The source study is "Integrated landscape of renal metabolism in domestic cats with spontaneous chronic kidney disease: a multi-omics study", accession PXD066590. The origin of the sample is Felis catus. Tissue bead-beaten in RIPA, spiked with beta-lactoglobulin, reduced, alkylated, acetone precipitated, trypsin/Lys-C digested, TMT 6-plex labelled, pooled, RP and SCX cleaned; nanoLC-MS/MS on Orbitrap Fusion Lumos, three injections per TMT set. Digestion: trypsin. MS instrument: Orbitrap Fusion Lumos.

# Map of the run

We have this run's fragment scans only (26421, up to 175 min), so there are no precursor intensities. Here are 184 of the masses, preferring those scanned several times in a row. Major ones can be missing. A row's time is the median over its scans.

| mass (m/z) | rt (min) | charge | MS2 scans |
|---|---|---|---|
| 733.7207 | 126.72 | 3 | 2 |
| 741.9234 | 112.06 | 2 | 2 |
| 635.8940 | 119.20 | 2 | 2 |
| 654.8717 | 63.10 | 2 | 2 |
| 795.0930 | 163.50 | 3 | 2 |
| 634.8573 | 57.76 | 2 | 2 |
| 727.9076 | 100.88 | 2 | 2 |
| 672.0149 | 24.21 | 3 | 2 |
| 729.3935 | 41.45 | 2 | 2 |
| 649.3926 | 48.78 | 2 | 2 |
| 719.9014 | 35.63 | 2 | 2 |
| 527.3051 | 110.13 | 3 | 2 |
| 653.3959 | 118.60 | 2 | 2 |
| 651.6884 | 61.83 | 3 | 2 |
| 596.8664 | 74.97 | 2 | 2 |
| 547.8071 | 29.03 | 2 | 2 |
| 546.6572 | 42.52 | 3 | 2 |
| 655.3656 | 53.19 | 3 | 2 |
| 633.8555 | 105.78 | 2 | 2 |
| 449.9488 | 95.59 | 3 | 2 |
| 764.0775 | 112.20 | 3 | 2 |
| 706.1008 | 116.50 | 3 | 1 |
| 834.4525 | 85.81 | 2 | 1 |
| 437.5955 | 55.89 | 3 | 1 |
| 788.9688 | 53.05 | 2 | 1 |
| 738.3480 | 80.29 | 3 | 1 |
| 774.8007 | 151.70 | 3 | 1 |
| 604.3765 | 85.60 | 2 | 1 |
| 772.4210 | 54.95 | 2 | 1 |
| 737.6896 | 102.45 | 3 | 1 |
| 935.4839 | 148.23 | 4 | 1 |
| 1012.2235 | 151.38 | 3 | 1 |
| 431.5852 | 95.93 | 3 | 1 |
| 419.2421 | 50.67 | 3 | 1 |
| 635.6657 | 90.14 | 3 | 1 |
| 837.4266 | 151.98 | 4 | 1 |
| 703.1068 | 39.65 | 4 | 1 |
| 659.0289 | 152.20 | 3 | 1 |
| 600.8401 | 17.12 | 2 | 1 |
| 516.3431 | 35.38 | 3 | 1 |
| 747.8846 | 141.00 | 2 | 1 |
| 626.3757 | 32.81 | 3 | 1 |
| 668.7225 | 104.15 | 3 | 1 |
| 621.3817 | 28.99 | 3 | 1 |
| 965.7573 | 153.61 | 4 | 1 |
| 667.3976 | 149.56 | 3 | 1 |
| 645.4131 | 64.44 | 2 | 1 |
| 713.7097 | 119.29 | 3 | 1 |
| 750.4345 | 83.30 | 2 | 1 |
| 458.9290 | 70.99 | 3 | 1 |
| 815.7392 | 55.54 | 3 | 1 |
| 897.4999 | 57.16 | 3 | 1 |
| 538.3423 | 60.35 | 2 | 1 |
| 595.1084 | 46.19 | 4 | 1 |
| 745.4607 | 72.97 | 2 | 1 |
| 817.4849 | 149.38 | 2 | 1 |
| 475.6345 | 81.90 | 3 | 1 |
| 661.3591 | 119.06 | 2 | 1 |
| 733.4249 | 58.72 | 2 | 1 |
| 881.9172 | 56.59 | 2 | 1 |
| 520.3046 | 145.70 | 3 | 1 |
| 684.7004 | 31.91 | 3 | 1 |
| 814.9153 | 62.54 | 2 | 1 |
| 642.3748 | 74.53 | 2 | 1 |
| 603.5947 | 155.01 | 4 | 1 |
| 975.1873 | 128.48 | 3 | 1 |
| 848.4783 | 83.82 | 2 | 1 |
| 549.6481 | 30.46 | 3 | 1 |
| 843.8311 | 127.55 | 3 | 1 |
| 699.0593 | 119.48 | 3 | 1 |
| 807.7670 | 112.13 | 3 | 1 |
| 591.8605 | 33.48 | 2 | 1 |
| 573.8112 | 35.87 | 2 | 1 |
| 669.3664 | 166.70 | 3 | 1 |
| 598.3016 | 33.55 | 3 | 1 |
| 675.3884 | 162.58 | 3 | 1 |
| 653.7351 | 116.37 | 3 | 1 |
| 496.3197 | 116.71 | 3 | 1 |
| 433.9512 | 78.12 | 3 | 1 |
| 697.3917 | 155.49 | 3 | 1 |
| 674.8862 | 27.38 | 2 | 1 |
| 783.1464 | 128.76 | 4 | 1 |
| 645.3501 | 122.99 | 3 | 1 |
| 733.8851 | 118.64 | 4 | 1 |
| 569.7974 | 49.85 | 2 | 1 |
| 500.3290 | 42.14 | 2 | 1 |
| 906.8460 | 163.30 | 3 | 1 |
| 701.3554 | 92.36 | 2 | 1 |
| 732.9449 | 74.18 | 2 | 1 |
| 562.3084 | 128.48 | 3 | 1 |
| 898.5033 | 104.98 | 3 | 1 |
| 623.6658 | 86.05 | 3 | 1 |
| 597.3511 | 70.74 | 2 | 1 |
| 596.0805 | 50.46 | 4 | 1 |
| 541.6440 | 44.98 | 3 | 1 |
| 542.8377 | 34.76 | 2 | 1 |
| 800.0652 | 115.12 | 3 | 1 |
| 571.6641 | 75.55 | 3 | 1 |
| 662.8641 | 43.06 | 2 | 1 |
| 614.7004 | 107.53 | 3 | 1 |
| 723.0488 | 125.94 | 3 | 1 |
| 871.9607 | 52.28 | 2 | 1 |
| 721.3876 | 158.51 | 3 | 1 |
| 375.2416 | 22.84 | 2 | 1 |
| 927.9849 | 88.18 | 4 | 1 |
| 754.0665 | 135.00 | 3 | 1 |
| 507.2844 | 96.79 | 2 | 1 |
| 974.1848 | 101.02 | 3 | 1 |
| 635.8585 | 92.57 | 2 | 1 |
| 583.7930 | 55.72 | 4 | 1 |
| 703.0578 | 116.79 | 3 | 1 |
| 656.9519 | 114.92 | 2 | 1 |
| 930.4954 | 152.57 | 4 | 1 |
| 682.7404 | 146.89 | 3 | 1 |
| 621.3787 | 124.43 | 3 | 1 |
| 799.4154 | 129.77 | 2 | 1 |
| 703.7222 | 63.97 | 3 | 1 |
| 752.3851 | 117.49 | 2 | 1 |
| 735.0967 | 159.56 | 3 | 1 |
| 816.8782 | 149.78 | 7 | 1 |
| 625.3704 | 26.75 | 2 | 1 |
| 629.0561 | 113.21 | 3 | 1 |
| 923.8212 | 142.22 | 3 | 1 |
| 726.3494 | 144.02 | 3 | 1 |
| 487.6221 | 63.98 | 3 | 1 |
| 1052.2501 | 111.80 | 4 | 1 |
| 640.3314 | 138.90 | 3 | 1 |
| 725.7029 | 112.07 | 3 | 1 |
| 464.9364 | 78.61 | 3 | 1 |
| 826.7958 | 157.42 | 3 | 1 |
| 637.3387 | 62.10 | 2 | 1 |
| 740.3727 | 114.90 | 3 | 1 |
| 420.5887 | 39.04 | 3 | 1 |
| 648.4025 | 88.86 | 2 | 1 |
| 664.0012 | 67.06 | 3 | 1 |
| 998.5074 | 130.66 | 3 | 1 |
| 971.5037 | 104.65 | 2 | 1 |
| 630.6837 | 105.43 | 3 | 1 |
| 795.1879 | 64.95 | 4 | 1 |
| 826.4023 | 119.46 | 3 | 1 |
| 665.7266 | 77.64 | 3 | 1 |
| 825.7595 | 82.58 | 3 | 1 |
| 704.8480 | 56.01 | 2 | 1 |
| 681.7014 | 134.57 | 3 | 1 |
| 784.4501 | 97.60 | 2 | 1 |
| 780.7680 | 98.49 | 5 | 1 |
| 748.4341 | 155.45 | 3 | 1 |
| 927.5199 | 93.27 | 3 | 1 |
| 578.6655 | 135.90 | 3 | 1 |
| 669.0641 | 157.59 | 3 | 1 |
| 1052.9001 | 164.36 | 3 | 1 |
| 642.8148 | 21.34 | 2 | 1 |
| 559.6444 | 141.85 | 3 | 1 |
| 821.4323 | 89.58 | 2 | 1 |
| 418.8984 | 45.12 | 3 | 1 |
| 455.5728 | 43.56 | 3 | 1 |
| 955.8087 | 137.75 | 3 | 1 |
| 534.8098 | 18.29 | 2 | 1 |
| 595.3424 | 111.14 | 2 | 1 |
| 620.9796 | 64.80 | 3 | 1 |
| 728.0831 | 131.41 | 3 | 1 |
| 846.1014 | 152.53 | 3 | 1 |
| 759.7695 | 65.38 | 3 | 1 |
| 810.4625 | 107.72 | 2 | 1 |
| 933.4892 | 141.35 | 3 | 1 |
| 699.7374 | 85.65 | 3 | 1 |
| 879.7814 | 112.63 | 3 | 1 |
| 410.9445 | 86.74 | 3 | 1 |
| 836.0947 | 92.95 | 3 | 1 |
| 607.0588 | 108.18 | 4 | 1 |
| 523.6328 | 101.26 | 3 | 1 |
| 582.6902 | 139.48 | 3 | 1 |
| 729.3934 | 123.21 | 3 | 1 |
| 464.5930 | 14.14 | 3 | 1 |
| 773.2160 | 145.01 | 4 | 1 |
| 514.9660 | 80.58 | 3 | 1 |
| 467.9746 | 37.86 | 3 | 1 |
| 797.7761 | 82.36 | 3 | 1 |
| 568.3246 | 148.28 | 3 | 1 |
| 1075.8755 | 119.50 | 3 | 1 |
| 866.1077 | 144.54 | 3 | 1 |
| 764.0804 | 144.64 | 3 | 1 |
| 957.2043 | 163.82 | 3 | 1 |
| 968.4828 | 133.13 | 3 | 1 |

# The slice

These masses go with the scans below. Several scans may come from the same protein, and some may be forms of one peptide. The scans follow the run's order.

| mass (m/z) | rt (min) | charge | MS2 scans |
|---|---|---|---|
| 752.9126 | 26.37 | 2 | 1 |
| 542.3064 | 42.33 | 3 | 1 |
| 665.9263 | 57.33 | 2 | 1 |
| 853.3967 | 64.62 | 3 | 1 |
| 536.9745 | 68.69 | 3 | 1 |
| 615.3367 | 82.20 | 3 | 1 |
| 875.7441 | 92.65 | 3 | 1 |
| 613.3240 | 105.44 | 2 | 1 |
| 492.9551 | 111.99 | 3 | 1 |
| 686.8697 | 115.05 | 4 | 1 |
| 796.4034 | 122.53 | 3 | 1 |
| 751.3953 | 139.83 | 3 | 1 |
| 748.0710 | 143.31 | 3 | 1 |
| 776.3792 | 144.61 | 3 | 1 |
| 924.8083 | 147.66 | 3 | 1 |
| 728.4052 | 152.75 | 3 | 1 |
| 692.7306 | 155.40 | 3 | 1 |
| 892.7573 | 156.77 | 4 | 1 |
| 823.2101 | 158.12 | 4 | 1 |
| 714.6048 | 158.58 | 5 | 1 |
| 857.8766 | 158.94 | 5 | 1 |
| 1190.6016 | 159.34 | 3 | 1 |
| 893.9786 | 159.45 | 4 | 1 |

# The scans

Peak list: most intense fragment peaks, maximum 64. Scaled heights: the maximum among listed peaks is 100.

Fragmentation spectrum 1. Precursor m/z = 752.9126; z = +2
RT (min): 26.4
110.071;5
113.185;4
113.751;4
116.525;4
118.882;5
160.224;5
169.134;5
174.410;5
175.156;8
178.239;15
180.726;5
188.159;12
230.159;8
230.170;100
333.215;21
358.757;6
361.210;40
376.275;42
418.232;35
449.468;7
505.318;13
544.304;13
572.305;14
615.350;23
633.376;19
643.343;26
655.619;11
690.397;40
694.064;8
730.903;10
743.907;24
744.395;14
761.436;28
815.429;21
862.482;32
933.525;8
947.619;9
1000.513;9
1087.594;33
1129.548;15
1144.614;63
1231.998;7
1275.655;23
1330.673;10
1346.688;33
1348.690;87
Interpreted peaks: 376.275 y1, 505.318 y2, 633.376 y4, 690.397 y5, 761.436 y6, 862.482 y7, 933.525 y8, 1087.594 y10, 544.304 y10 2+, 1144.614 y11, 361.210 b1, 418.232 b2, 572.305 b4, 643.343 b5, 744.395 b6, 815.429 b7, 1000.513 b10, 1129.548 b11, 333.215 a1, 615.350 a5, 743.907 p-H2O 2+, 230.170 tag ion
Candidates, best first:
- [TMT6plex]-MGPGATAGGAEK[TMT6plex] [0.99]
From: small monomeric GTPase (RAB1A, A0ABI7ZMN3)

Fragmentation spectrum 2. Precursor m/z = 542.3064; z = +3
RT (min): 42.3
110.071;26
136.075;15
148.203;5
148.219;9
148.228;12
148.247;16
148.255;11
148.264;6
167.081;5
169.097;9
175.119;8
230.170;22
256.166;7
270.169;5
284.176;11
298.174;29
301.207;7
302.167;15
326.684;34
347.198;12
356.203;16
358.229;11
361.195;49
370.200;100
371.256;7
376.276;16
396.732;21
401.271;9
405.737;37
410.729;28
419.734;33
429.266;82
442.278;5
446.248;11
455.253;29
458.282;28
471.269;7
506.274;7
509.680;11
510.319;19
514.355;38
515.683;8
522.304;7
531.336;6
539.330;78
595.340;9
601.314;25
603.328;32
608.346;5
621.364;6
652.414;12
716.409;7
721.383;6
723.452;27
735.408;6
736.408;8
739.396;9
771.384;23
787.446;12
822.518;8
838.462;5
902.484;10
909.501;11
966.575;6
Interpreted peaks: 175.119 y1, 506.274 y4, 603.328 y5, 302.167 y5 2+, 716.409 y6, 787.446 y7, 458.282 b2, 595.340 b3, 298.174 b3 2+, 326.684 b4 2+, 739.396 b5, 370.200 b5 2+, 838.462 b6, 419.734 b6 2+, 909.501 b7, 455.253 b7 2+, 442.278 y4-CH4SO, 539.330 y5-CH4SO, 270.169 y5-CH4SO 2+, 652.414 y6-CH4SO, 723.452 y7-CH4SO, 822.518 y8-CH4SO, 966.575 y10-CH4SO, 721.383 b5-H2O, 361.195 b5-H2O 2+, 410.729 b6-H2O 2+, 446.248 b7-H2O 2+, 169.097 PA internal, 110.071 Imm-H, 230.170 tag ion
Candidates, best first:
- [TMT6plex]-VEHGSVALPAIM[Oxidation]R [0.99]
From: Talin 1 (TLN1, A0ABI7X3T2)

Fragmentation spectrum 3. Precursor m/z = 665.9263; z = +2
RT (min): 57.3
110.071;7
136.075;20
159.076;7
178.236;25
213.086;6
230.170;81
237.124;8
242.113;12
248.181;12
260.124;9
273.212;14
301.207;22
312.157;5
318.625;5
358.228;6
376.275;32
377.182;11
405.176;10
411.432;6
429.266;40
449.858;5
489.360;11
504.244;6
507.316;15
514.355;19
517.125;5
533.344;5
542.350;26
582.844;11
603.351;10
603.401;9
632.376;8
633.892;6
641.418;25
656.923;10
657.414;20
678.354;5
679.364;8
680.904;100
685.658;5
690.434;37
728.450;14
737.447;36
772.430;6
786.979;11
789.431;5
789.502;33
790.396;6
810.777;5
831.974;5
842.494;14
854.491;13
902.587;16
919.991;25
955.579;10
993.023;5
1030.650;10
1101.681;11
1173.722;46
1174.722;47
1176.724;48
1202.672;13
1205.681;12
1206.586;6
Interpreted peaks: 376.275 y1, 489.360 y2, 603.401 y3, 690.434 y4, 789.502 y5, 902.587 y6, 1030.650 y7, 301.207 b1, 429.266 b2, 542.350 b3, 641.418 b4, 728.450 b5, 842.494 b6, 955.579 b7, 507.316 y7-NH3 2+, 273.212 a1, 514.355 a3, 656.923 p-H2O 2+, 657.414 p-NH3 2+, 230.170 tag ion
Candidates, best first:
- [TMT6plex]-AQIVSNLK[TMT6plex] [0.99]
From: Talin 1 (TLN1, A0ABI7X3T2)

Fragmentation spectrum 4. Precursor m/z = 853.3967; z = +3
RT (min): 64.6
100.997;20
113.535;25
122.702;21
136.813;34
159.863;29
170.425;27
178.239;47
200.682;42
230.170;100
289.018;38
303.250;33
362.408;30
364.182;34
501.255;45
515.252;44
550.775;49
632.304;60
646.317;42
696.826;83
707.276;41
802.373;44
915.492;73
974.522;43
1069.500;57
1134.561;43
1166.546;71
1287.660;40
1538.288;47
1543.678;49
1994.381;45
Interpreted peaks: 1069.500 y8, 1166.546 y9, 515.252 b6 2+, 550.775 b7 2+, 632.304 b8 2+, 696.826 b9 2+, 802.373 b11 2+, 230.170 tag ion
Candidates, best first:
- [TMT6plex]-QRPEC[Carbamidomethyl]EAYEPNALYC[Carbamidomethyl]IC[Carbamidomethyl]R [0.90]
From: Death inducer-obliterator 1 (DIDO1, A0ABI7WEB2)

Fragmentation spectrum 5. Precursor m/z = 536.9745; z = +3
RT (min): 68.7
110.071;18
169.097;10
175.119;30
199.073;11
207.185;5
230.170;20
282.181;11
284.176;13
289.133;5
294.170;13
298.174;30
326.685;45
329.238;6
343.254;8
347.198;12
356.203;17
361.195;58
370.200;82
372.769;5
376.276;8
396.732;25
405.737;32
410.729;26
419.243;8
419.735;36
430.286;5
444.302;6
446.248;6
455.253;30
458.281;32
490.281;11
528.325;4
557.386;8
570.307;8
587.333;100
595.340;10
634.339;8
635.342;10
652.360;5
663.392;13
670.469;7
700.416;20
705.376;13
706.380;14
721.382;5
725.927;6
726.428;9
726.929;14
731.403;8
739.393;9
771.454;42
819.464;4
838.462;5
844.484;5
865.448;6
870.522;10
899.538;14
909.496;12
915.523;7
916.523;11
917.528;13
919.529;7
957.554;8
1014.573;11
Relative to scan 2, the neutral mass is about 16.00 Da lighter. The peaks in common include that scan's b4 2+, b5, b5 2+, b6, b6 2+, b7, b7 2+ and y1. Moved by the same mass, divided by the ion's charge: scan 2's y4 to 490.281, y5 to 587.333, y5 2+ to 294.170, y6 to 700.416, y7 to 771.454.
Interpreted peaks: 175.119 y1, 419.243 y3, 490.281 y4, 587.333 y5, 294.170 y5 2+, 700.416 y6, 771.454 y7, 870.522 y8, 957.554 y9, 1014.573 y10, 329.238 b1, 458.281 b2, 595.340 b3, 298.174 b3 2+, 652.360 b4, 326.685 b4 2+, 739.393 b5, 370.200 b5 2+, 838.462 b6, 419.735 b6 2+, 909.496 b7, 455.253 b7 2+, 289.133 y2-NH3, 570.307 y5-NH3, 721.382 b5-H2O, 361.195 b5-H2O 2+, 410.729 b6-H2O 2+, 446.248 b7-H2O 2+, 430.286 a2, 169.097 PA internal, 282.181 ALP internal, 110.071 Imm-H, 230.170 tag ion
Candidates, best first:
- [TMT6plex]-VEHGSVALPAIMR [0.99]
From: Talin 1 (TLN1, A0ABI7X3T2)

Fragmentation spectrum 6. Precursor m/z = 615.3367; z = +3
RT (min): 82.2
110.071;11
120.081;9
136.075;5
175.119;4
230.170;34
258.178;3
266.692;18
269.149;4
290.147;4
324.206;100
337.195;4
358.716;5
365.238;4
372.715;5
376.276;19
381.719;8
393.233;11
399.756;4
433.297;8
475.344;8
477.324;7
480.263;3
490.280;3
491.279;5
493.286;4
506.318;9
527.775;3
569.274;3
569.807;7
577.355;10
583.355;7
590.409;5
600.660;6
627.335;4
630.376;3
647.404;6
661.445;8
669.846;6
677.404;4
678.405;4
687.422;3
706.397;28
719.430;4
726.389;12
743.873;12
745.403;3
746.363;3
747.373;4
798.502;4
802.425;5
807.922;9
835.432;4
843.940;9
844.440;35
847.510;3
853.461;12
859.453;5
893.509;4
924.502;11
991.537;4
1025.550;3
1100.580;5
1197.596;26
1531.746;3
Interpreted peaks: 376.276 y1, 266.692 y2 2+, 647.404 y3, 324.206 y3 2+, 381.719 y4 2+, 991.537 y7, 569.807 y8 2+, 669.846 y10 2+, 726.389 y11 2+, 393.233 b1, 506.318 b2, 577.355 b3, 706.397 b4, 853.461 b5, 924.502 b6, 1025.550 b7, 1197.596 b9, 258.178 y2-NH3 2+, 630.376 y3-NH3, 745.403 y4-NH3, 372.715 y4-H2O 2+, 802.425 y5-NH3, 365.238 a1, 678.405 a4, 120.081 Imm-F, 136.075 Imm-Y, 230.170 tag ion
Candidates, best first:
- [TMT6plex]-YLAEFATGN[Deamidated]DRK[TMT6plex] [0.99]
From: 14-3-3 domain-containing protein (YWHAE, A0ABI8AMK1)

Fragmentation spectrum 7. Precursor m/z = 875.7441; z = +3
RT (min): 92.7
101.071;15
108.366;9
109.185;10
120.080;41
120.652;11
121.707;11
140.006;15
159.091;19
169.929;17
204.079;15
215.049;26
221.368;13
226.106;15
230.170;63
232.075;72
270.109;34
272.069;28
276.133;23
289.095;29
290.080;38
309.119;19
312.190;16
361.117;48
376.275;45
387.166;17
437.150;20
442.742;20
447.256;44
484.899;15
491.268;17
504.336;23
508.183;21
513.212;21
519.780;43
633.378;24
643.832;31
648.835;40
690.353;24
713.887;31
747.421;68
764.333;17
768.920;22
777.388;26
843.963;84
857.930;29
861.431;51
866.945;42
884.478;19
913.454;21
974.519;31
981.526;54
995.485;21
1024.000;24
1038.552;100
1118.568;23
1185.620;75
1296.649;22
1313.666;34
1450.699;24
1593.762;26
Interpreted peaks: 376.275 y1, 504.336 y2, 633.378 y3, 747.421 y4, 884.478 y5, 442.742 y5 2+, 981.526 y6, 491.268 y6 2+, 1038.552 y7, 519.780 y7 2+, 1185.620 y8, 1313.666 y9, 713.887 y10 2+, 857.930 y12 2+, 995.485 y14 2+, 1024.000 y15 2+, 232.075 b2, 361.117 b3, 508.183 b4, 1296.649 y9-NH3, 648.835 y9-NH3 2+, 913.454 y13-NH3 2+, 204.079 a2, 272.069 C[Carbamidomethyl]E-H2O internal, 276.133 FQ internal, 289.095 QC[Carbamidomethyl] internal, 290.080 C[Carbamidomethyl]E internal, 437.150 C[Carbamidomethyl]EF internal, 101.071 Imm-Q, 120.080 Imm-F, 230.170 tag ion
Candidates, best first:
- AC[Carbamidomethyl]EFAGFQC[Carbamidomethyl]QIQFGPHNEQK[TMT6plex] [0.99]
From: Talin 1 (TLN1, A0ABI7X3T2)

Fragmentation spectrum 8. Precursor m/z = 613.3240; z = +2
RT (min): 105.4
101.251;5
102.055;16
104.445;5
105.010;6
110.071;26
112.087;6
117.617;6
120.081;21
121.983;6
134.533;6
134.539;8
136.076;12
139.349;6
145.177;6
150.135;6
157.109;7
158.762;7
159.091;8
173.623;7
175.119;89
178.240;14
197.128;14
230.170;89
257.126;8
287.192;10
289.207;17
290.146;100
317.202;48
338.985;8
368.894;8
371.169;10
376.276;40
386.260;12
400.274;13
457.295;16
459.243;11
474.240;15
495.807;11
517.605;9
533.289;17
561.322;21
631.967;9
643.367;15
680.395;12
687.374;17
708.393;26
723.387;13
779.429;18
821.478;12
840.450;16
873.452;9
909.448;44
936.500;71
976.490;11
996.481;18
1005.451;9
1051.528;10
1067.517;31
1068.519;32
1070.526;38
Interpreted peaks: 175.119 y1, 290.146 y2, 909.448 y7, 317.202 b1, 561.322 b3, 708.393 b4, 821.478 b5, 936.500 b6, 1051.528 b7, 157.109 y1-H2O, 289.207 a1, 386.260 a2, 680.395 a4, 112.087 Imm-R-NH3, 120.081 Imm-F, 230.170 tag ion
Candidates, best first:
- [TMT6plex]-SPFFLDDR [0.99]
From: Acid ceramidase (ASAH1, A0ABI7WUS1)

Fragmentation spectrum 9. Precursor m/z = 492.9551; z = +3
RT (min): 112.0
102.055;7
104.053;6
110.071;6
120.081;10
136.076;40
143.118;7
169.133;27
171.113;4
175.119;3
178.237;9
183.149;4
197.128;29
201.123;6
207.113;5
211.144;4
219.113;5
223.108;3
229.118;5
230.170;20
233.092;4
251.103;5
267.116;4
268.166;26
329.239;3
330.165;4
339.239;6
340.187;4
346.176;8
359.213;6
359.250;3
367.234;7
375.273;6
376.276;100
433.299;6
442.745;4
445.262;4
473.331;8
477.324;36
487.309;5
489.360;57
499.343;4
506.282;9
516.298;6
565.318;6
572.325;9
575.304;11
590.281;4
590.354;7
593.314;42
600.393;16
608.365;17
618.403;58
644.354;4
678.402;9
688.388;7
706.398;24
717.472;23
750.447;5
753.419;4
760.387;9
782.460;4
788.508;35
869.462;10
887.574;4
Interpreted peaks: 376.276 y1, 489.360 y2, 618.403 y3, 717.472 y4, 788.508 y5, 887.574 y6, 590.281 b3, 760.387 b5, 359.250 y1-NH3, 600.393 y3-H2O, 102.055 Imm-E, 230.170 tag ion
Candidates, best first:
- [TMT6plex]-C[Carbamidomethyl]EAVAVELK[TMT6plex] [0.25]
- [TMT6plex]-C[Carbamidomethyl]EAVVAELK[TMT6plex] [0.20]
- anything else [0.55]
Likely also present: [TMT6plex]-EFSIYMTK[TMT6plex] (3+, m/z 492.94): 477.324 y2, 506.282 b2, 593.314 b3, 608.365 y3, 706.398 b4, 869.462 b5

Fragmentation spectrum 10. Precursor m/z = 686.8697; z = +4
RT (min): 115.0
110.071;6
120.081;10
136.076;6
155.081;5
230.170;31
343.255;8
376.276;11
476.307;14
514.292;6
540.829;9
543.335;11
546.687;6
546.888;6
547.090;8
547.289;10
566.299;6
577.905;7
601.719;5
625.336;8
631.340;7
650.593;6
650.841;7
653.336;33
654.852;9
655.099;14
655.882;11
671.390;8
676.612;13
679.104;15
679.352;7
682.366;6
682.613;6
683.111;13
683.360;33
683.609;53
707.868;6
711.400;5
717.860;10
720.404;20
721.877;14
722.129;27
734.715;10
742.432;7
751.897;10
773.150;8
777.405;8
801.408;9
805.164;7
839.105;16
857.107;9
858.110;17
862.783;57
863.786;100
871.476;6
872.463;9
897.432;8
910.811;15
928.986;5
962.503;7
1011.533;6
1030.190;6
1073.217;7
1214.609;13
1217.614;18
Interpreted peaks: 376.276 y1, 476.307 y4 2+, 540.829 y5 2+, 655.882 y7 2+, 720.404 y8 2+, 625.336 y11 3+, 734.715 y14 3+, 801.408 y16 3+, 343.255 b1, 543.335 b3, 671.390 b4, 742.432 b5, 871.476 b6, 514.292 b7 2+, 653.336 b9 2+, 717.860 b10 2+, 897.432 b13 2+, 711.400 y8-H2O 2+, 928.986 y11-NH3 2+, 682.366 p-H2O 4+, 682.613 p-NH3 4+, 136.076 Imm-Y, 230.170 tag ion
Candidates, best first:
- [TMT6plex]-LAEQAERYDEMVESMK[TMT6plex]K[TMT6plex] [0.99]
From: 14-3-3 domain-containing protein (YWHAE, A0ABI8AMK1)

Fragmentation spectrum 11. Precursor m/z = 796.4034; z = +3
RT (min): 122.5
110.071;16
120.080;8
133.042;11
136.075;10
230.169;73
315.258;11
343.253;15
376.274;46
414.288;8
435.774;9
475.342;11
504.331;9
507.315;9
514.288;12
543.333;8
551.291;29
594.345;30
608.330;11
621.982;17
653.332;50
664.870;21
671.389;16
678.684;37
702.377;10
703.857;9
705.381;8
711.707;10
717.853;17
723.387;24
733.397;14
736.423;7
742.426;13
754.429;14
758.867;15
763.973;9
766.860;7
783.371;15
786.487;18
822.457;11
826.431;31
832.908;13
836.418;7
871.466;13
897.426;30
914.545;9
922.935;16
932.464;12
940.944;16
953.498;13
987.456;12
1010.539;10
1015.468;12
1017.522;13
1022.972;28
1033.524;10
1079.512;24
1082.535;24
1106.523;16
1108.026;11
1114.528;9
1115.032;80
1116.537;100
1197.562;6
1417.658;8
Relative to scan 10, the neutral mass is about 357.26 Da lighter. Recurring here: scan 10's b4, b5, b6, b7 2+, b9 2+, b10 2+, b13 2+ and y1.
Interpreted peaks: 376.274 y1, 507.315 y2, 594.345 y3, 723.387 y4, 822.457 y5, 953.498 y6, 1082.535 y7, 1197.562 y8, 758.867 y10 2+, 922.935 y13 2+, 987.456 y14 2+, 1022.972 y15 2+, 343.253 b1, 414.288 b2, 543.333 b3, 671.389 b4, 742.426 b5, 871.466 b6, 514.288 b7 2+, 653.332 b9 2+, 717.853 b10 2+, 783.371 b11 2+, 832.908 b12 2+, 897.426 b13 2+, 940.944 b14 2+, 705.381 y4-H2O, 1010.539 b7-NH3, 315.258 a1, 136.075 Imm-Y, 230.169 tag ion
Candidates, best first:
- [TMT6plex]-LAEQAERYDEMVESMK[TMT6plex] [0.99]
From: 14-3-3 domain-containing protein (YWHAE, A0ABI8AMK1)

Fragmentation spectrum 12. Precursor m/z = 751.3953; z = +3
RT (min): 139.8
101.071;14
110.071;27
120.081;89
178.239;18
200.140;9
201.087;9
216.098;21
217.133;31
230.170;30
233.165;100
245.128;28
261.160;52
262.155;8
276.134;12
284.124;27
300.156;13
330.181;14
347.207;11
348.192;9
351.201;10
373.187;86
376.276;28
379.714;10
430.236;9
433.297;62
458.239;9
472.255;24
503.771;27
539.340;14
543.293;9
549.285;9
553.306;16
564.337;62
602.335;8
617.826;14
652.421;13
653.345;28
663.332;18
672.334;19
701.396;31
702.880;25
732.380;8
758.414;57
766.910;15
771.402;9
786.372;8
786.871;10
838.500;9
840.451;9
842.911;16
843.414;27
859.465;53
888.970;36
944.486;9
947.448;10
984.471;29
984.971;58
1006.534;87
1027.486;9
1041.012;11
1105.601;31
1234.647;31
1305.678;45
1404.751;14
Interpreted peaks: 376.276 y1, 433.297 y2, 564.337 y3, 701.396 y4, 351.201 y4 2+, 758.414 y5, 379.714 y5 2+, 859.465 y6, 430.236 y6 2+, 1006.534 y7, 503.771 y7 2+, 1105.601 y8, 553.306 y8 2+, 1234.647 y9, 617.826 y9 2+, 1305.678 y10, 653.345 y10 2+, 1404.751 y11, 702.880 y11 2+, 766.910 y12 2+, 888.970 y14 2+, 261.160 b2, 348.192 b3, 944.486 y15-NH3 2+, 330.181 b3-H2O, 458.239 b4-H2O, 233.165 a2, 201.087 AE internal, 216.098 SQ internal, 217.133 PF-CO internal, 245.128 PF internal, 276.134 FQ internal, 300.156 VAE internal, 373.187 QPF internal, 472.255 PFQV internal, 543.293 PFQVA internal, 672.334 PFQVAE internal, 101.071 Imm-Q, 110.071 Imm-H, 120.081 Imm-F, 230.170 tag ion
Candidates, best first:
- FLSQPFQVAEVFTGHMGK[TMT6plex] [0.99]
From: ATP synthase subunit beta (ATP5F1B, A0ABI7XJT4)

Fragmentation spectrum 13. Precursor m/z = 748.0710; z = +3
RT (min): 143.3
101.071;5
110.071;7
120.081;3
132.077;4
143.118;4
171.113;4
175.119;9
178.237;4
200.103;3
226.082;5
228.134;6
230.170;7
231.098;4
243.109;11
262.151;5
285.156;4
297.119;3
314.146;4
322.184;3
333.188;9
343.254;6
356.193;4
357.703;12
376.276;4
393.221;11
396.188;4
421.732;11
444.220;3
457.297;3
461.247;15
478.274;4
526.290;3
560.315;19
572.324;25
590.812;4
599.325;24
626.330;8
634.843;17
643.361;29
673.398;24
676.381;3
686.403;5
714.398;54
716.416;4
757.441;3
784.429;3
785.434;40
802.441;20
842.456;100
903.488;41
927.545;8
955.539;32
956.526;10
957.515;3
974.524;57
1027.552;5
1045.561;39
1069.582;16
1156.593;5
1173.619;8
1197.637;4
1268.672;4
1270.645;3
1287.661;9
Interpreted peaks: 175.119 y1, 262.151 y2, 333.188 y3, 461.247 y4, 560.315 y5, 673.398 y6, 802.441 y7, 903.488 y8, 974.524 y9, 1045.561 y10, 1173.619 y11, 1287.661 y12, 343.254 b1, 457.297 b2, 572.324 b3, 643.361 b4, 714.398 b5, 785.434 b6, 842.456 b7, 955.539 b8, 1069.582 b9, 1197.637 b10, 1268.672 b11, 444.220 y4-NH3, 784.429 y7-H2O, 1027.552 y10-H2O, 1156.593 y11-NH3, 1270.645 y12-NH3, 626.330 b4-NH3, 686.403 a5, 757.441 a6, 927.545 a8, 143.118 GL-CO internal, 171.113 GL internal, 200.103 QA internal, 228.134 LN internal, 231.098 TE internal, 243.109 NQ internal, 285.156 GLN internal, 314.146 NQA internal, 356.193 LNQ internal, 101.071 Imm-Q, 230.170 tag ion
Candidates, best first:
- [TMT6plex]-LNDAAAGLNQAATELVQASR [0.99]
From: Talin 1 (TLN1, A0ABI7X3T2)

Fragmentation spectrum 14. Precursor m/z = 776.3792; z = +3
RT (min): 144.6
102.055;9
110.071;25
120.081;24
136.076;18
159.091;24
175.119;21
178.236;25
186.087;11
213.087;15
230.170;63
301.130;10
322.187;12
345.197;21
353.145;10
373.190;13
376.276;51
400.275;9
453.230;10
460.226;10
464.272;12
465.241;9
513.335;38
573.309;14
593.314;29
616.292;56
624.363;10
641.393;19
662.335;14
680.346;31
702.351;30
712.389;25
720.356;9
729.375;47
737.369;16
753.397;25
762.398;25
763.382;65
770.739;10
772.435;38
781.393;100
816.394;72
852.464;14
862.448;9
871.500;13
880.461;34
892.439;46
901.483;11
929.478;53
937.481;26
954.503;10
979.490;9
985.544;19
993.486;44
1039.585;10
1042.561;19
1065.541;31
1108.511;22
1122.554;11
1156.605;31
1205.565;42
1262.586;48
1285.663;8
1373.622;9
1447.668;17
Interpreted peaks: 175.119 y1, 322.187 y2, 453.230 y3, 616.292 y4, 729.375 y5, 892.439 y6, 993.486 y7, 1108.511 y8, 1205.565 y9, 1262.586 y10, 1447.668 y12, 464.272 b2, 593.314 b3, 680.346 b4, 781.393 b5, 880.461 b6, 937.481 b7, 1065.541 b8, 1122.554 b9, 1373.622 y11-NH3, 662.335 b4-H2O, 763.382 b5-H2O, 862.448 b6-H2O, 753.397 a5, 852.464 a6, 186.087 GQ internal, 213.087 PD internal, 102.055 Imm-E, 120.081 Imm-F, 136.076 Imm-Y, 230.170 tag ion
Candidates, best first:
- [TMT6plex]-SFESTVGQGPDTYIYMFR [0.99]
From: MRH domain-containing protein (M6PR, A0ABI7ZR65)

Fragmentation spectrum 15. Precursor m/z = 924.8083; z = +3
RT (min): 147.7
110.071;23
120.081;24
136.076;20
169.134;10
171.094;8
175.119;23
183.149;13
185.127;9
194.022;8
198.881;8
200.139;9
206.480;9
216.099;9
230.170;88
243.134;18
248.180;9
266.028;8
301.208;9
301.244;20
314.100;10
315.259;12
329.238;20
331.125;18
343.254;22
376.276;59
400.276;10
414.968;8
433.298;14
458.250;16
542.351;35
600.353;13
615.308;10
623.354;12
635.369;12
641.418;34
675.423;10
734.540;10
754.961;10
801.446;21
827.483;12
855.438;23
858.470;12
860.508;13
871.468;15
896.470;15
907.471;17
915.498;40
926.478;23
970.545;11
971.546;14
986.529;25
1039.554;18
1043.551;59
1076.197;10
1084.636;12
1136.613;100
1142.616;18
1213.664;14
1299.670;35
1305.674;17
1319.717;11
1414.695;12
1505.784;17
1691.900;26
Interpreted peaks: 175.119 y1, 623.354 y5, 855.438 y7, 926.478 y8, 1039.554 y9, 1136.613 y10, 1299.670 y11, 1414.695 y12, 301.208 b1, 542.351 b3, 641.418 b4, 801.446 b5, 858.470 b6, 915.498 b7, 986.529 b8, 1043.551 b9, 1142.616 b10, 185.127 LA internal, 216.099 SQ internal, 331.125 SQD internal, 136.076 Imm-Y, 230.170 tag ion
Candidates, best first:
- [TMT6plex]-AIQVC[Carbamidomethyl]GGAGVSQDYPLATMYALTR selected as M+1 [0.99]
From: Acyl-CoA dehydrogenase family member 11 (ACAD11, A0ABI8A4X9)

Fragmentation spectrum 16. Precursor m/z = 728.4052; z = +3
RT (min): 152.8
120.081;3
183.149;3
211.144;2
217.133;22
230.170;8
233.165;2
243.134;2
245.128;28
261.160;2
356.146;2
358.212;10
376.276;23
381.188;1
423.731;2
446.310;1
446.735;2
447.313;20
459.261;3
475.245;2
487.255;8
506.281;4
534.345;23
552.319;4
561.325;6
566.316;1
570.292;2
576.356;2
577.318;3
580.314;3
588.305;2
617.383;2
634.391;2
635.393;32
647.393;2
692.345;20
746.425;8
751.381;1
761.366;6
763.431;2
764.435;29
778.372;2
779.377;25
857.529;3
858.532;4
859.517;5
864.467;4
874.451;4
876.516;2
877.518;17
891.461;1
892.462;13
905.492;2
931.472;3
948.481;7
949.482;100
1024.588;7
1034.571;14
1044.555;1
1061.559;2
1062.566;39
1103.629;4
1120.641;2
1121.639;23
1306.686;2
Interpreted peaks: 376.276 y1, 447.313 y2, 534.345 y3, 635.393 y4, 764.435 y5, 877.518 y6, 1024.588 y7, 1121.639 y8, 561.325 y8 2+, 506.281 b2, 577.318 b3, 692.345 b4, 779.377 b5, 892.462 b6, 949.482 b7, 1062.566 b8, 1306.686 b10, 617.383 y4-H2O, 1103.629 y8-H2O, 552.319 y8-H2O 2+, 761.366 b5-H2O, 874.451 b6-H2O, 931.472 b7-H2O, 1044.555 b8-H2O, 751.381 a5, 864.467 a6, 1034.571 a8, 183.149 IP-CO internal, 211.144 IP internal, 217.133 PF-CO internal, 233.165 FL-CO internal, 243.134 LE internal, 245.128 PF internal, 261.160 FL internal, 358.212 IPF internal, 487.255 PFLE internal, 588.305 PFLET internal, 120.081 Imm-F, 230.170 tag ion
Candidates, best first:
- [TMT6plex]-EFADSLGIPFLETSAK[TMT6plex] [0.99]
From: small monomeric GTPase (RAB1A, A0ABI7ZMN3)

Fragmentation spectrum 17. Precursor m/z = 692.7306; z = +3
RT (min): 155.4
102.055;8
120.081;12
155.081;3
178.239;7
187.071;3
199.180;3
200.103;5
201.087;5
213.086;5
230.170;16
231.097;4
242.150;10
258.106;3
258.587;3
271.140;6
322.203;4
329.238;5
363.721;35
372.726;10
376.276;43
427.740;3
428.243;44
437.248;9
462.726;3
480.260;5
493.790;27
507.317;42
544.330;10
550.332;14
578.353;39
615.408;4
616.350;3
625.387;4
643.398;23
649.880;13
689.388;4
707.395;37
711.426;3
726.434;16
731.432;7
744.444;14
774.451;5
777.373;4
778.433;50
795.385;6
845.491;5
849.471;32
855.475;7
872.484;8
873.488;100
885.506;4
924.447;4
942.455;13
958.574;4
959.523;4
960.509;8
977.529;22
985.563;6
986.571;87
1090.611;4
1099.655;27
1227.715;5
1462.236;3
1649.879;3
Interpreted peaks: 376.276 y1, 507.317 y2, 578.353 y3, 707.395 y4, 778.433 y5, 849.471 y6, 977.529 y7, 1090.611 y8, 329.238 b1, 544.330 b4, 643.398 b5, 744.444 b6, 873.488 b7, 986.571 b8, 1099.655 b9, 1227.715 b10, 689.388 y4-H2O, 959.523 y7-H2O, 960.509 y7-NH3, 480.260 y7-H2O 2+, 625.387 b5-H2O, 726.434 b6-H2O, 855.475 b7-H2O, 845.491 a7, 958.574 a8, 200.103 QA internal, 201.087 AE internal, 213.086 TE-H2O internal, 231.097 TE internal, 242.150 IQ internal, 271.140 QAA internal, 102.055 Imm-E, 230.170 tag ion
Candidates, best first:
- [TMT6plex]-VAGSVTELIQAAEAMK[TMT6plex] [0.99]
From: Talin 1 (TLN1, A0ABI7X3T2)

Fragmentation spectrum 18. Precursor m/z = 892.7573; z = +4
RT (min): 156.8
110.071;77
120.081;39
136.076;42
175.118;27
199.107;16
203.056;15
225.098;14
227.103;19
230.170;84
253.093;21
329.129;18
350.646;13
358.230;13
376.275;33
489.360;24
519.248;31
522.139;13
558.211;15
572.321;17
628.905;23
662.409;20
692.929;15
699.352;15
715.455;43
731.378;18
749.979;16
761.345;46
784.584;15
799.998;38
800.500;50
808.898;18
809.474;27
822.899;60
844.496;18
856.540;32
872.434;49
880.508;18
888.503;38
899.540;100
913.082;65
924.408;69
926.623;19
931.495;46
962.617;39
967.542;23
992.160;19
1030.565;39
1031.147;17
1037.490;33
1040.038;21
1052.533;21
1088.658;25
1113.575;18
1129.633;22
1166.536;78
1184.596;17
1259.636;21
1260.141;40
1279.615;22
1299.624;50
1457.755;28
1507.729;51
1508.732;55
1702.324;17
Interpreted peaks: 376.275 y1, 489.360 y2, 715.455 y4, 358.230 y4 2+, 899.540 y6, 628.905 y7 2+, 692.929 y8 2+, 799.998 y10 2+, 856.540 y11 2+, 913.082 y12 2+, 962.617 y13 2+, 1031.147 y14 2+, 1088.658 y15 2+, 519.248 b2, 761.345 b5, 924.408 b6, 1037.490 b7, 1166.536 b8, 1279.615 b9, 1507.729 b11, 822.899 b12 2+, 872.434 b13 2+, 888.503 p-NH3 4+, 199.107 PE-CO internal, 225.098 DH-CO internal, 227.103 PE internal, 253.093 DH internal, 110.071 Imm-H, 136.076 Imm-Y, 230.170 tag ion, 800.500 y10 2+ isotope, 1508.732 b11 isotope
Candidates, best first:
- [TMT6plex]-EC[Carbamidomethyl]ANGYLELLDHVLLTLQK[TMT6plex]PSPELK[TMT6plex] [0.99]
From: Talin 1 (TLN1, A0ABI7X3T2)

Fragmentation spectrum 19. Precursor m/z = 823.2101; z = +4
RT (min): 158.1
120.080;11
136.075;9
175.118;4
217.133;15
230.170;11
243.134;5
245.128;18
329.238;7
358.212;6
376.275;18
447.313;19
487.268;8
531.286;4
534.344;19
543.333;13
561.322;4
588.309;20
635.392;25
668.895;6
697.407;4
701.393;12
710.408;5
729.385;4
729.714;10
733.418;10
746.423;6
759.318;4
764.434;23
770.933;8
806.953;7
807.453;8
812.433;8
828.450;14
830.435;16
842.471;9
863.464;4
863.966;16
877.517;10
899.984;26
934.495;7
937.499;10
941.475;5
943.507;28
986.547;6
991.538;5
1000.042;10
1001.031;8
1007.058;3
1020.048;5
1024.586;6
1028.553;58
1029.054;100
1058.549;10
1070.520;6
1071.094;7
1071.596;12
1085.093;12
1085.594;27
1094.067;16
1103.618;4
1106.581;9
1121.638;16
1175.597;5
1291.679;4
Compared with scan 16, this peptide measures about 1106.62 Da heavier. The peaks in common include that scan's y2, y3, y4, y5, y6, y7, y8 and y8 2+.
Interpreted peaks: 376.275 y1, 447.313 y2, 534.344 y3, 635.392 y4, 764.434 y5, 877.517 y6, 1024.586 y7, 1121.638 y8, 561.322 y8 2+, 329.238 b1, 543.333 b3, 668.895 b8 2+, 733.418 b9 2+, 806.953 b10 2+, 842.471 b11 2+, 899.984 b12 2+, 943.507 b13 2+, 1000.042 b14 2+, 1028.553 b15 2+, 1085.093 b16 2+, 1103.618 y8-H2O, 934.495 b13-H2O 2+, 1020.048 b15-NH3 2+, 217.133 PF-CO internal, 243.134 LE internal, 245.128 PF internal, 358.212 IPF internal, 120.080 Imm-F, 136.075 Imm-Y, 230.170 tag ion, 807.453 b10 2+ isotope, 1029.054 b15 2+ isotope, 1085.594 b16 2+ isotope
Candidates, best first:
- [TMT6plex]-VVDYTTAK[TMT6plex]EFADSLGIPFLETSAK[TMT6plex] [0.99]
From: small monomeric GTPase (RAB1A, A0ABI7ZMN3)

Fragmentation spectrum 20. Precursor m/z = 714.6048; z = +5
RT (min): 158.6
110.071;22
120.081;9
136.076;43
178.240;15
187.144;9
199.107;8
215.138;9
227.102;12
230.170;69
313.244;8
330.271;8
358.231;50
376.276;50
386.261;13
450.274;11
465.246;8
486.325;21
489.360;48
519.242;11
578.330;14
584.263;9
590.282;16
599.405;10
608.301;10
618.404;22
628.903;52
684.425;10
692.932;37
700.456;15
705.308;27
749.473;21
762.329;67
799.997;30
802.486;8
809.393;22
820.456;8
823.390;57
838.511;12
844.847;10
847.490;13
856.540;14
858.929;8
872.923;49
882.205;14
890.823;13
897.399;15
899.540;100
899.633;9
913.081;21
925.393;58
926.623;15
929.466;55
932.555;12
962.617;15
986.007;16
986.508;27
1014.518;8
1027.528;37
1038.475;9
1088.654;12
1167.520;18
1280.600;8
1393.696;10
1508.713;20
Relative to scan 18, the neutral mass is about 0.99 Da heavier. Shared peaks include that scan's y6, y7 2+, y8 2+, y10 2+, y11 2+, y12 2+, y13 2+ and y15 2+. Moved by the same mass: scan 18's b5 to 762.329, b6 to 925.393, b7 to 1038.475, b8 to 1167.520, b9 to 1280.600.
Interpreted peaks: 376.276 y1, 489.360 y2, 618.404 y3, 358.231 y4 2+, 802.486 y5, 899.540 y6, 450.274 y6 2+, 628.903 y7 2+, 692.932 y8 2+, 749.473 y9 2+, 799.997 y10 2+, 856.540 y11 2+, 913.081 y12 2+, 962.617 y13 2+, 1088.654 y15 2+, 882.205 y19 3+, 519.242 b2, 590.282 b3, 705.308 b4, 762.329 b5, 925.393 b6, 1038.475 b7, 1167.520 b8, 1280.600 b9, 1393.696 b10, 1508.713 b11, 823.390 b12 2+, 872.923 b13 2+, 929.466 b14 2+, 986.007 b15 2+, 890.823 b19 3+, 684.425 y8-NH3 2+, 1027.528 b16-H2O 2+, 897.399 a6, 187.144 LT-CO internal, 199.107 PE-CO internal, 215.138 LT internal, 227.102 PE internal, 465.246 LDHV internal, 486.325 QK[TMT6plex] internal, 599.405 LQK[TMT6plex] internal, 700.456 TLQK[TMT6plex] internal, 110.071 Imm-H, 136.076 Imm-Y, 230.170 tag ion, 986.508 b15 2+ isotope
Candidates, best first:
- [TMT6plex]-EC[Carbamidomethyl]AN[Deamidated]GYLELLDHVLLTLQK[TMT6plex]PSPELK[TMT6plex] [0.99]
From: Talin 1 (TLN1, A0ABI7X3T2)

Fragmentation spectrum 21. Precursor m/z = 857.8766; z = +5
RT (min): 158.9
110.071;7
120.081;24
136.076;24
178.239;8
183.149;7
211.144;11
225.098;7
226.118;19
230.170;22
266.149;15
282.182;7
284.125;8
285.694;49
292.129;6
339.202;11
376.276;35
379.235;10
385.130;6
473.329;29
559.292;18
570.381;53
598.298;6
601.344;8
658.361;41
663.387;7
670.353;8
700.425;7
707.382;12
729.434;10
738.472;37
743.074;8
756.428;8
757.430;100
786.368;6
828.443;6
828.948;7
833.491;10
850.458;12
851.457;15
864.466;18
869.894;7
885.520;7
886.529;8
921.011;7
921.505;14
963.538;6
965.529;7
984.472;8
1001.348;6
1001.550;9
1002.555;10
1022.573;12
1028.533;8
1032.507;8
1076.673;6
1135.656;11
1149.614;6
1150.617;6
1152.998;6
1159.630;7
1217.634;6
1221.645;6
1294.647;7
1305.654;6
Interpreted peaks: 376.276 y1, 473.329 y2, 570.381 y3, 285.694 y3 2+, 738.472 y5, 1076.673 y8, 559.292 b3, 658.361 b4, 757.430 b5, 1022.573 b8, 1135.656 b9, 729.434 a5, 183.149 IP-CO internal, 211.144 IP internal, 226.118 PQ internal, 266.149 PPA internal, 282.182 PAL internal, 292.129 YQ internal, 339.202 IPQ internal, 379.235 PPAL internal, 670.353 PPALYQ internal, 120.081 Imm-F, 136.076 Imm-Y, 230.170 tag ion
Candidates, best first:
- [TMT6plex]-AEEVVPPALYQFSQYVC[Carbamidomethyl]EQTGLK[TMT6plex]IPQLPAPPK[TMT6plex] [0.90]
From: MICOS complex subunit MIC13 (A0ABI7ZTI4)

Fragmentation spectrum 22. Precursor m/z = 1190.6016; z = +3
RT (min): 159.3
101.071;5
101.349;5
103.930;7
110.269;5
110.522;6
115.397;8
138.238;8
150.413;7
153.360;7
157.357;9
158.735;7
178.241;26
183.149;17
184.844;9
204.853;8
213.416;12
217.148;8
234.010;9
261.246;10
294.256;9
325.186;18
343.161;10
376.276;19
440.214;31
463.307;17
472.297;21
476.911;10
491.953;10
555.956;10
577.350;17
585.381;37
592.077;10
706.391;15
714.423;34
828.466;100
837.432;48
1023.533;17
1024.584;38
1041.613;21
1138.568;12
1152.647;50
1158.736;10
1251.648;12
Interpreted peaks: 376.276 y1, 463.307 y2, 577.350 y3, 706.391 y4, 837.432 y5, 1023.533 y7, 1138.568 y8, 1251.648 y9, 472.297 b2, 585.381 b3, 714.423 b4, 828.466 b5, 1024.584 b7, 1152.647 b8, 325.186 PVQ internal, 343.161 IND internal, 440.214 ENPV internal, 101.071 Imm-Q
Candidates, best first:
- [TMT6plex]-ELLENPVQPINDLSYFGC[Carbamidomethyl]LDSVMENSK[TMT6plex] [0.99]
From: Talin 1 (TLN1, A0ABI7X3T2)

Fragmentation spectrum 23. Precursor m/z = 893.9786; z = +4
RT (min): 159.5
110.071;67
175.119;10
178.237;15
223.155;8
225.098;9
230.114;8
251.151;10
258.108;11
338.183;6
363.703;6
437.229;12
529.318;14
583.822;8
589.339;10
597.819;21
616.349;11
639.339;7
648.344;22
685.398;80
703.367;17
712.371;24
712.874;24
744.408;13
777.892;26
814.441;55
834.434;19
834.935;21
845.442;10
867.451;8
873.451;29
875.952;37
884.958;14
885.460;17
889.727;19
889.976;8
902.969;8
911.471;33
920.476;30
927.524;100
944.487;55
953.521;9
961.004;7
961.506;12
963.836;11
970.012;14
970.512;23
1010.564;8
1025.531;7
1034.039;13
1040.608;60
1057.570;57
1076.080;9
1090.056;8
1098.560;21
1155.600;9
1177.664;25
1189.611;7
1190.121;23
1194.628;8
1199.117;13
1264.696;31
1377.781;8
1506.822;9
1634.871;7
Interpreted peaks: 175.119 y1, 685.398 y7, 814.441 y8, 927.524 y9, 1040.608 y10, 1177.664 y11, 589.339 y11 2+, 1264.696 y12, 1377.781 y13, 1506.822 y14, 1634.871 y15, 953.521 y18 2+, 529.318 b3, 616.349 b4, 744.408 b5, 873.451 b6, 944.487 b7, 1057.570 b8, 1194.628 b9, 597.819 b9 2+, 648.344 b10 2+, 712.371 b11 2+, 777.892 b12 2+, 834.434 b13 2+, 884.958 b14 2+, 920.476 b15 2+, 970.012 b16 2+, 1034.039 b17 2+, 1098.560 b18 2+, 639.339 b10-H2O 2+, 703.367 b11-H2O 2+, 875.952 b14-H2O 2+, 911.471 b15-H2O 2+, 961.004 b16-H2O 2+, 961.506 b16-NH3 2+, 1025.531 b17-NH3 2+, 1090.056 b18-NH3 2+, 1189.611 b20-H2O 2+, 889.727 p-NH3 4+, 223.155 LH-CO internal, 225.098 SH internal, 230.114 TQ internal, 251.151 LH internal, 258.108 QE internal, 338.183 ISH internal, 110.071 Imm-H, 712.874 b11 2+ isotope, 834.935 b13 2+ isotope, 885.460 b14 2+ isotope, 889.976 p-NH3 4+ isotope, 970.512 b16 2+ isotope
Candidates, best first:
- [TMT6plex]-EGISQEALHTQMLTAVQEISHLIEPLASAAR [0.99]
From: Talin 1 (TLN1, A0ABI7X3T2)

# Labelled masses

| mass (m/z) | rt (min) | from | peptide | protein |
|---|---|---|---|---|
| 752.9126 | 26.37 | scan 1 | [TMT6plex]-MGPGATAGGAEK[TMT6plex] | RAB1A |
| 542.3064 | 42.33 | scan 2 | [TMT6plex]-VEHGSVALPAIM[Oxidation]R | TLN1 |
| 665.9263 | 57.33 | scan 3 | [TMT6plex]-AQIVSNLK[TMT6plex] | TLN1 |
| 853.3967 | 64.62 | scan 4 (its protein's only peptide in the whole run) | [TMT6plex]-QRPEC[Carbamidomethyl]EAYEPNALYC[Carbamidomethyl]IC[Carbamidomethyl]R | DIDO1 (rests on one peptide) |
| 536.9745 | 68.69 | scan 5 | [TMT6plex]-VEHGSVALPAIMR | TLN1 |
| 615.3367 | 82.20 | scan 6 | [TMT6plex]-YLAEFATGN[Deamidated]DRK[TMT6plex] | YWHAE |
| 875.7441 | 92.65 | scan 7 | AC[Carbamidomethyl]EFAGFQC[Carbamidomethyl]QIQFGPHNEQK[TMT6plex] | TLN1 |
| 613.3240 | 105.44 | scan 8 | [TMT6plex]-SPFFLDDR | ASAH1 |
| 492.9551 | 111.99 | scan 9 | [TMT6plex]-C[Carbamidomethyl]EAVAVELK[TMT6plex] (only a guess) | - |
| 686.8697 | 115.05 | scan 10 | [TMT6plex]-LAEQAERYDEMVESMK[TMT6plex]K[TMT6plex] | YWHAE |
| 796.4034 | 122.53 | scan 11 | [TMT6plex]-LAEQAERYDEMVESMK[TMT6plex] | YWHAE |
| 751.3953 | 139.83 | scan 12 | FLSQPFQVAEVFTGHMGK[TMT6plex] | ATP5F1B |
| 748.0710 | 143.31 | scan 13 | [TMT6plex]-LNDAAAGLNQAATELVQASR | TLN1 |
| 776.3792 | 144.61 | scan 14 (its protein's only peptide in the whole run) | [TMT6plex]-SFESTVGQGPDTYIYMFR | M6PR (rests on one peptide) |
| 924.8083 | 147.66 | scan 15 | [TMT6plex]-AIQVC[Carbamidomethyl]GGAGVSQDYPLATMYALTR selected as M+1 | ACAD11 |
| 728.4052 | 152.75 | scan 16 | [TMT6plex]-EFADSLGIPFLETSAK[TMT6plex] | RAB1A |
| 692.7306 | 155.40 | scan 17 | [TMT6plex]-VAGSVTELIQAAEAMK[TMT6plex] | TLN1 |
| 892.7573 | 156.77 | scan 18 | [TMT6plex]-EC[Carbamidomethyl]ANGYLELLDHVLLTLQK[TMT6plex]PSPELK[TMT6plex] | TLN1 |
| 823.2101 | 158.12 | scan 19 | [TMT6plex]-VVDYTTAK[TMT6plex]EFADSLGIPFLETSAK[TMT6plex] | RAB1A |
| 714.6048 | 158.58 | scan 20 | [TMT6plex]-EC[Carbamidomethyl]AN[Deamidated]GYLELLDHVLLTLQK[TMT6plex]PSPELK[TMT6plex] | TLN1 |
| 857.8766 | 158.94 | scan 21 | [TMT6plex]-AEEVVPPALYQFSQYVC[Carbamidomethyl]EQTGLK[TMT6plex]IPQLPAPPK[TMT6plex] | MICOS complex subunit MIC13 (A0ABI7ZTI4) |
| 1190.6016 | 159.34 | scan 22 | [TMT6plex]-ELLENPVQPINDLSYFGC[Carbamidomethyl]LDSVMENSK[TMT6plex] | TLN1 |
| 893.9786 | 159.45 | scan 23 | [TMT6plex]-EGISQEALHTQMLTAVQEISHLIEPLASAAR | TLN1 |

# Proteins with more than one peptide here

- Scans 1, 16 and 19: 3 peptides of small monomeric GTPase (RAB1A, A0ABI7ZMN3). These scans cover residues 175-198 and 218-229 of its 247 residues.
- Scans 2, 3, 5, 7, 13, 17, 18, 20, 22 and 23: 8 peptides of Talin 1 (TLN1, A0ABI7X3T2). These scans cover residues 235-254, 442-454, 1242-1261, 1299-1306, 1375-1401, 1691-1721, 2242-2266 and 2276-2291 of its 2541 residues.
- Scans 6, 10 and 11: 3 peptides of 14-3-3 domain-containing protein (YWHAE, A0ABI8AMK1). These scans cover residues 13-29 and 131-142 of its 240 residues.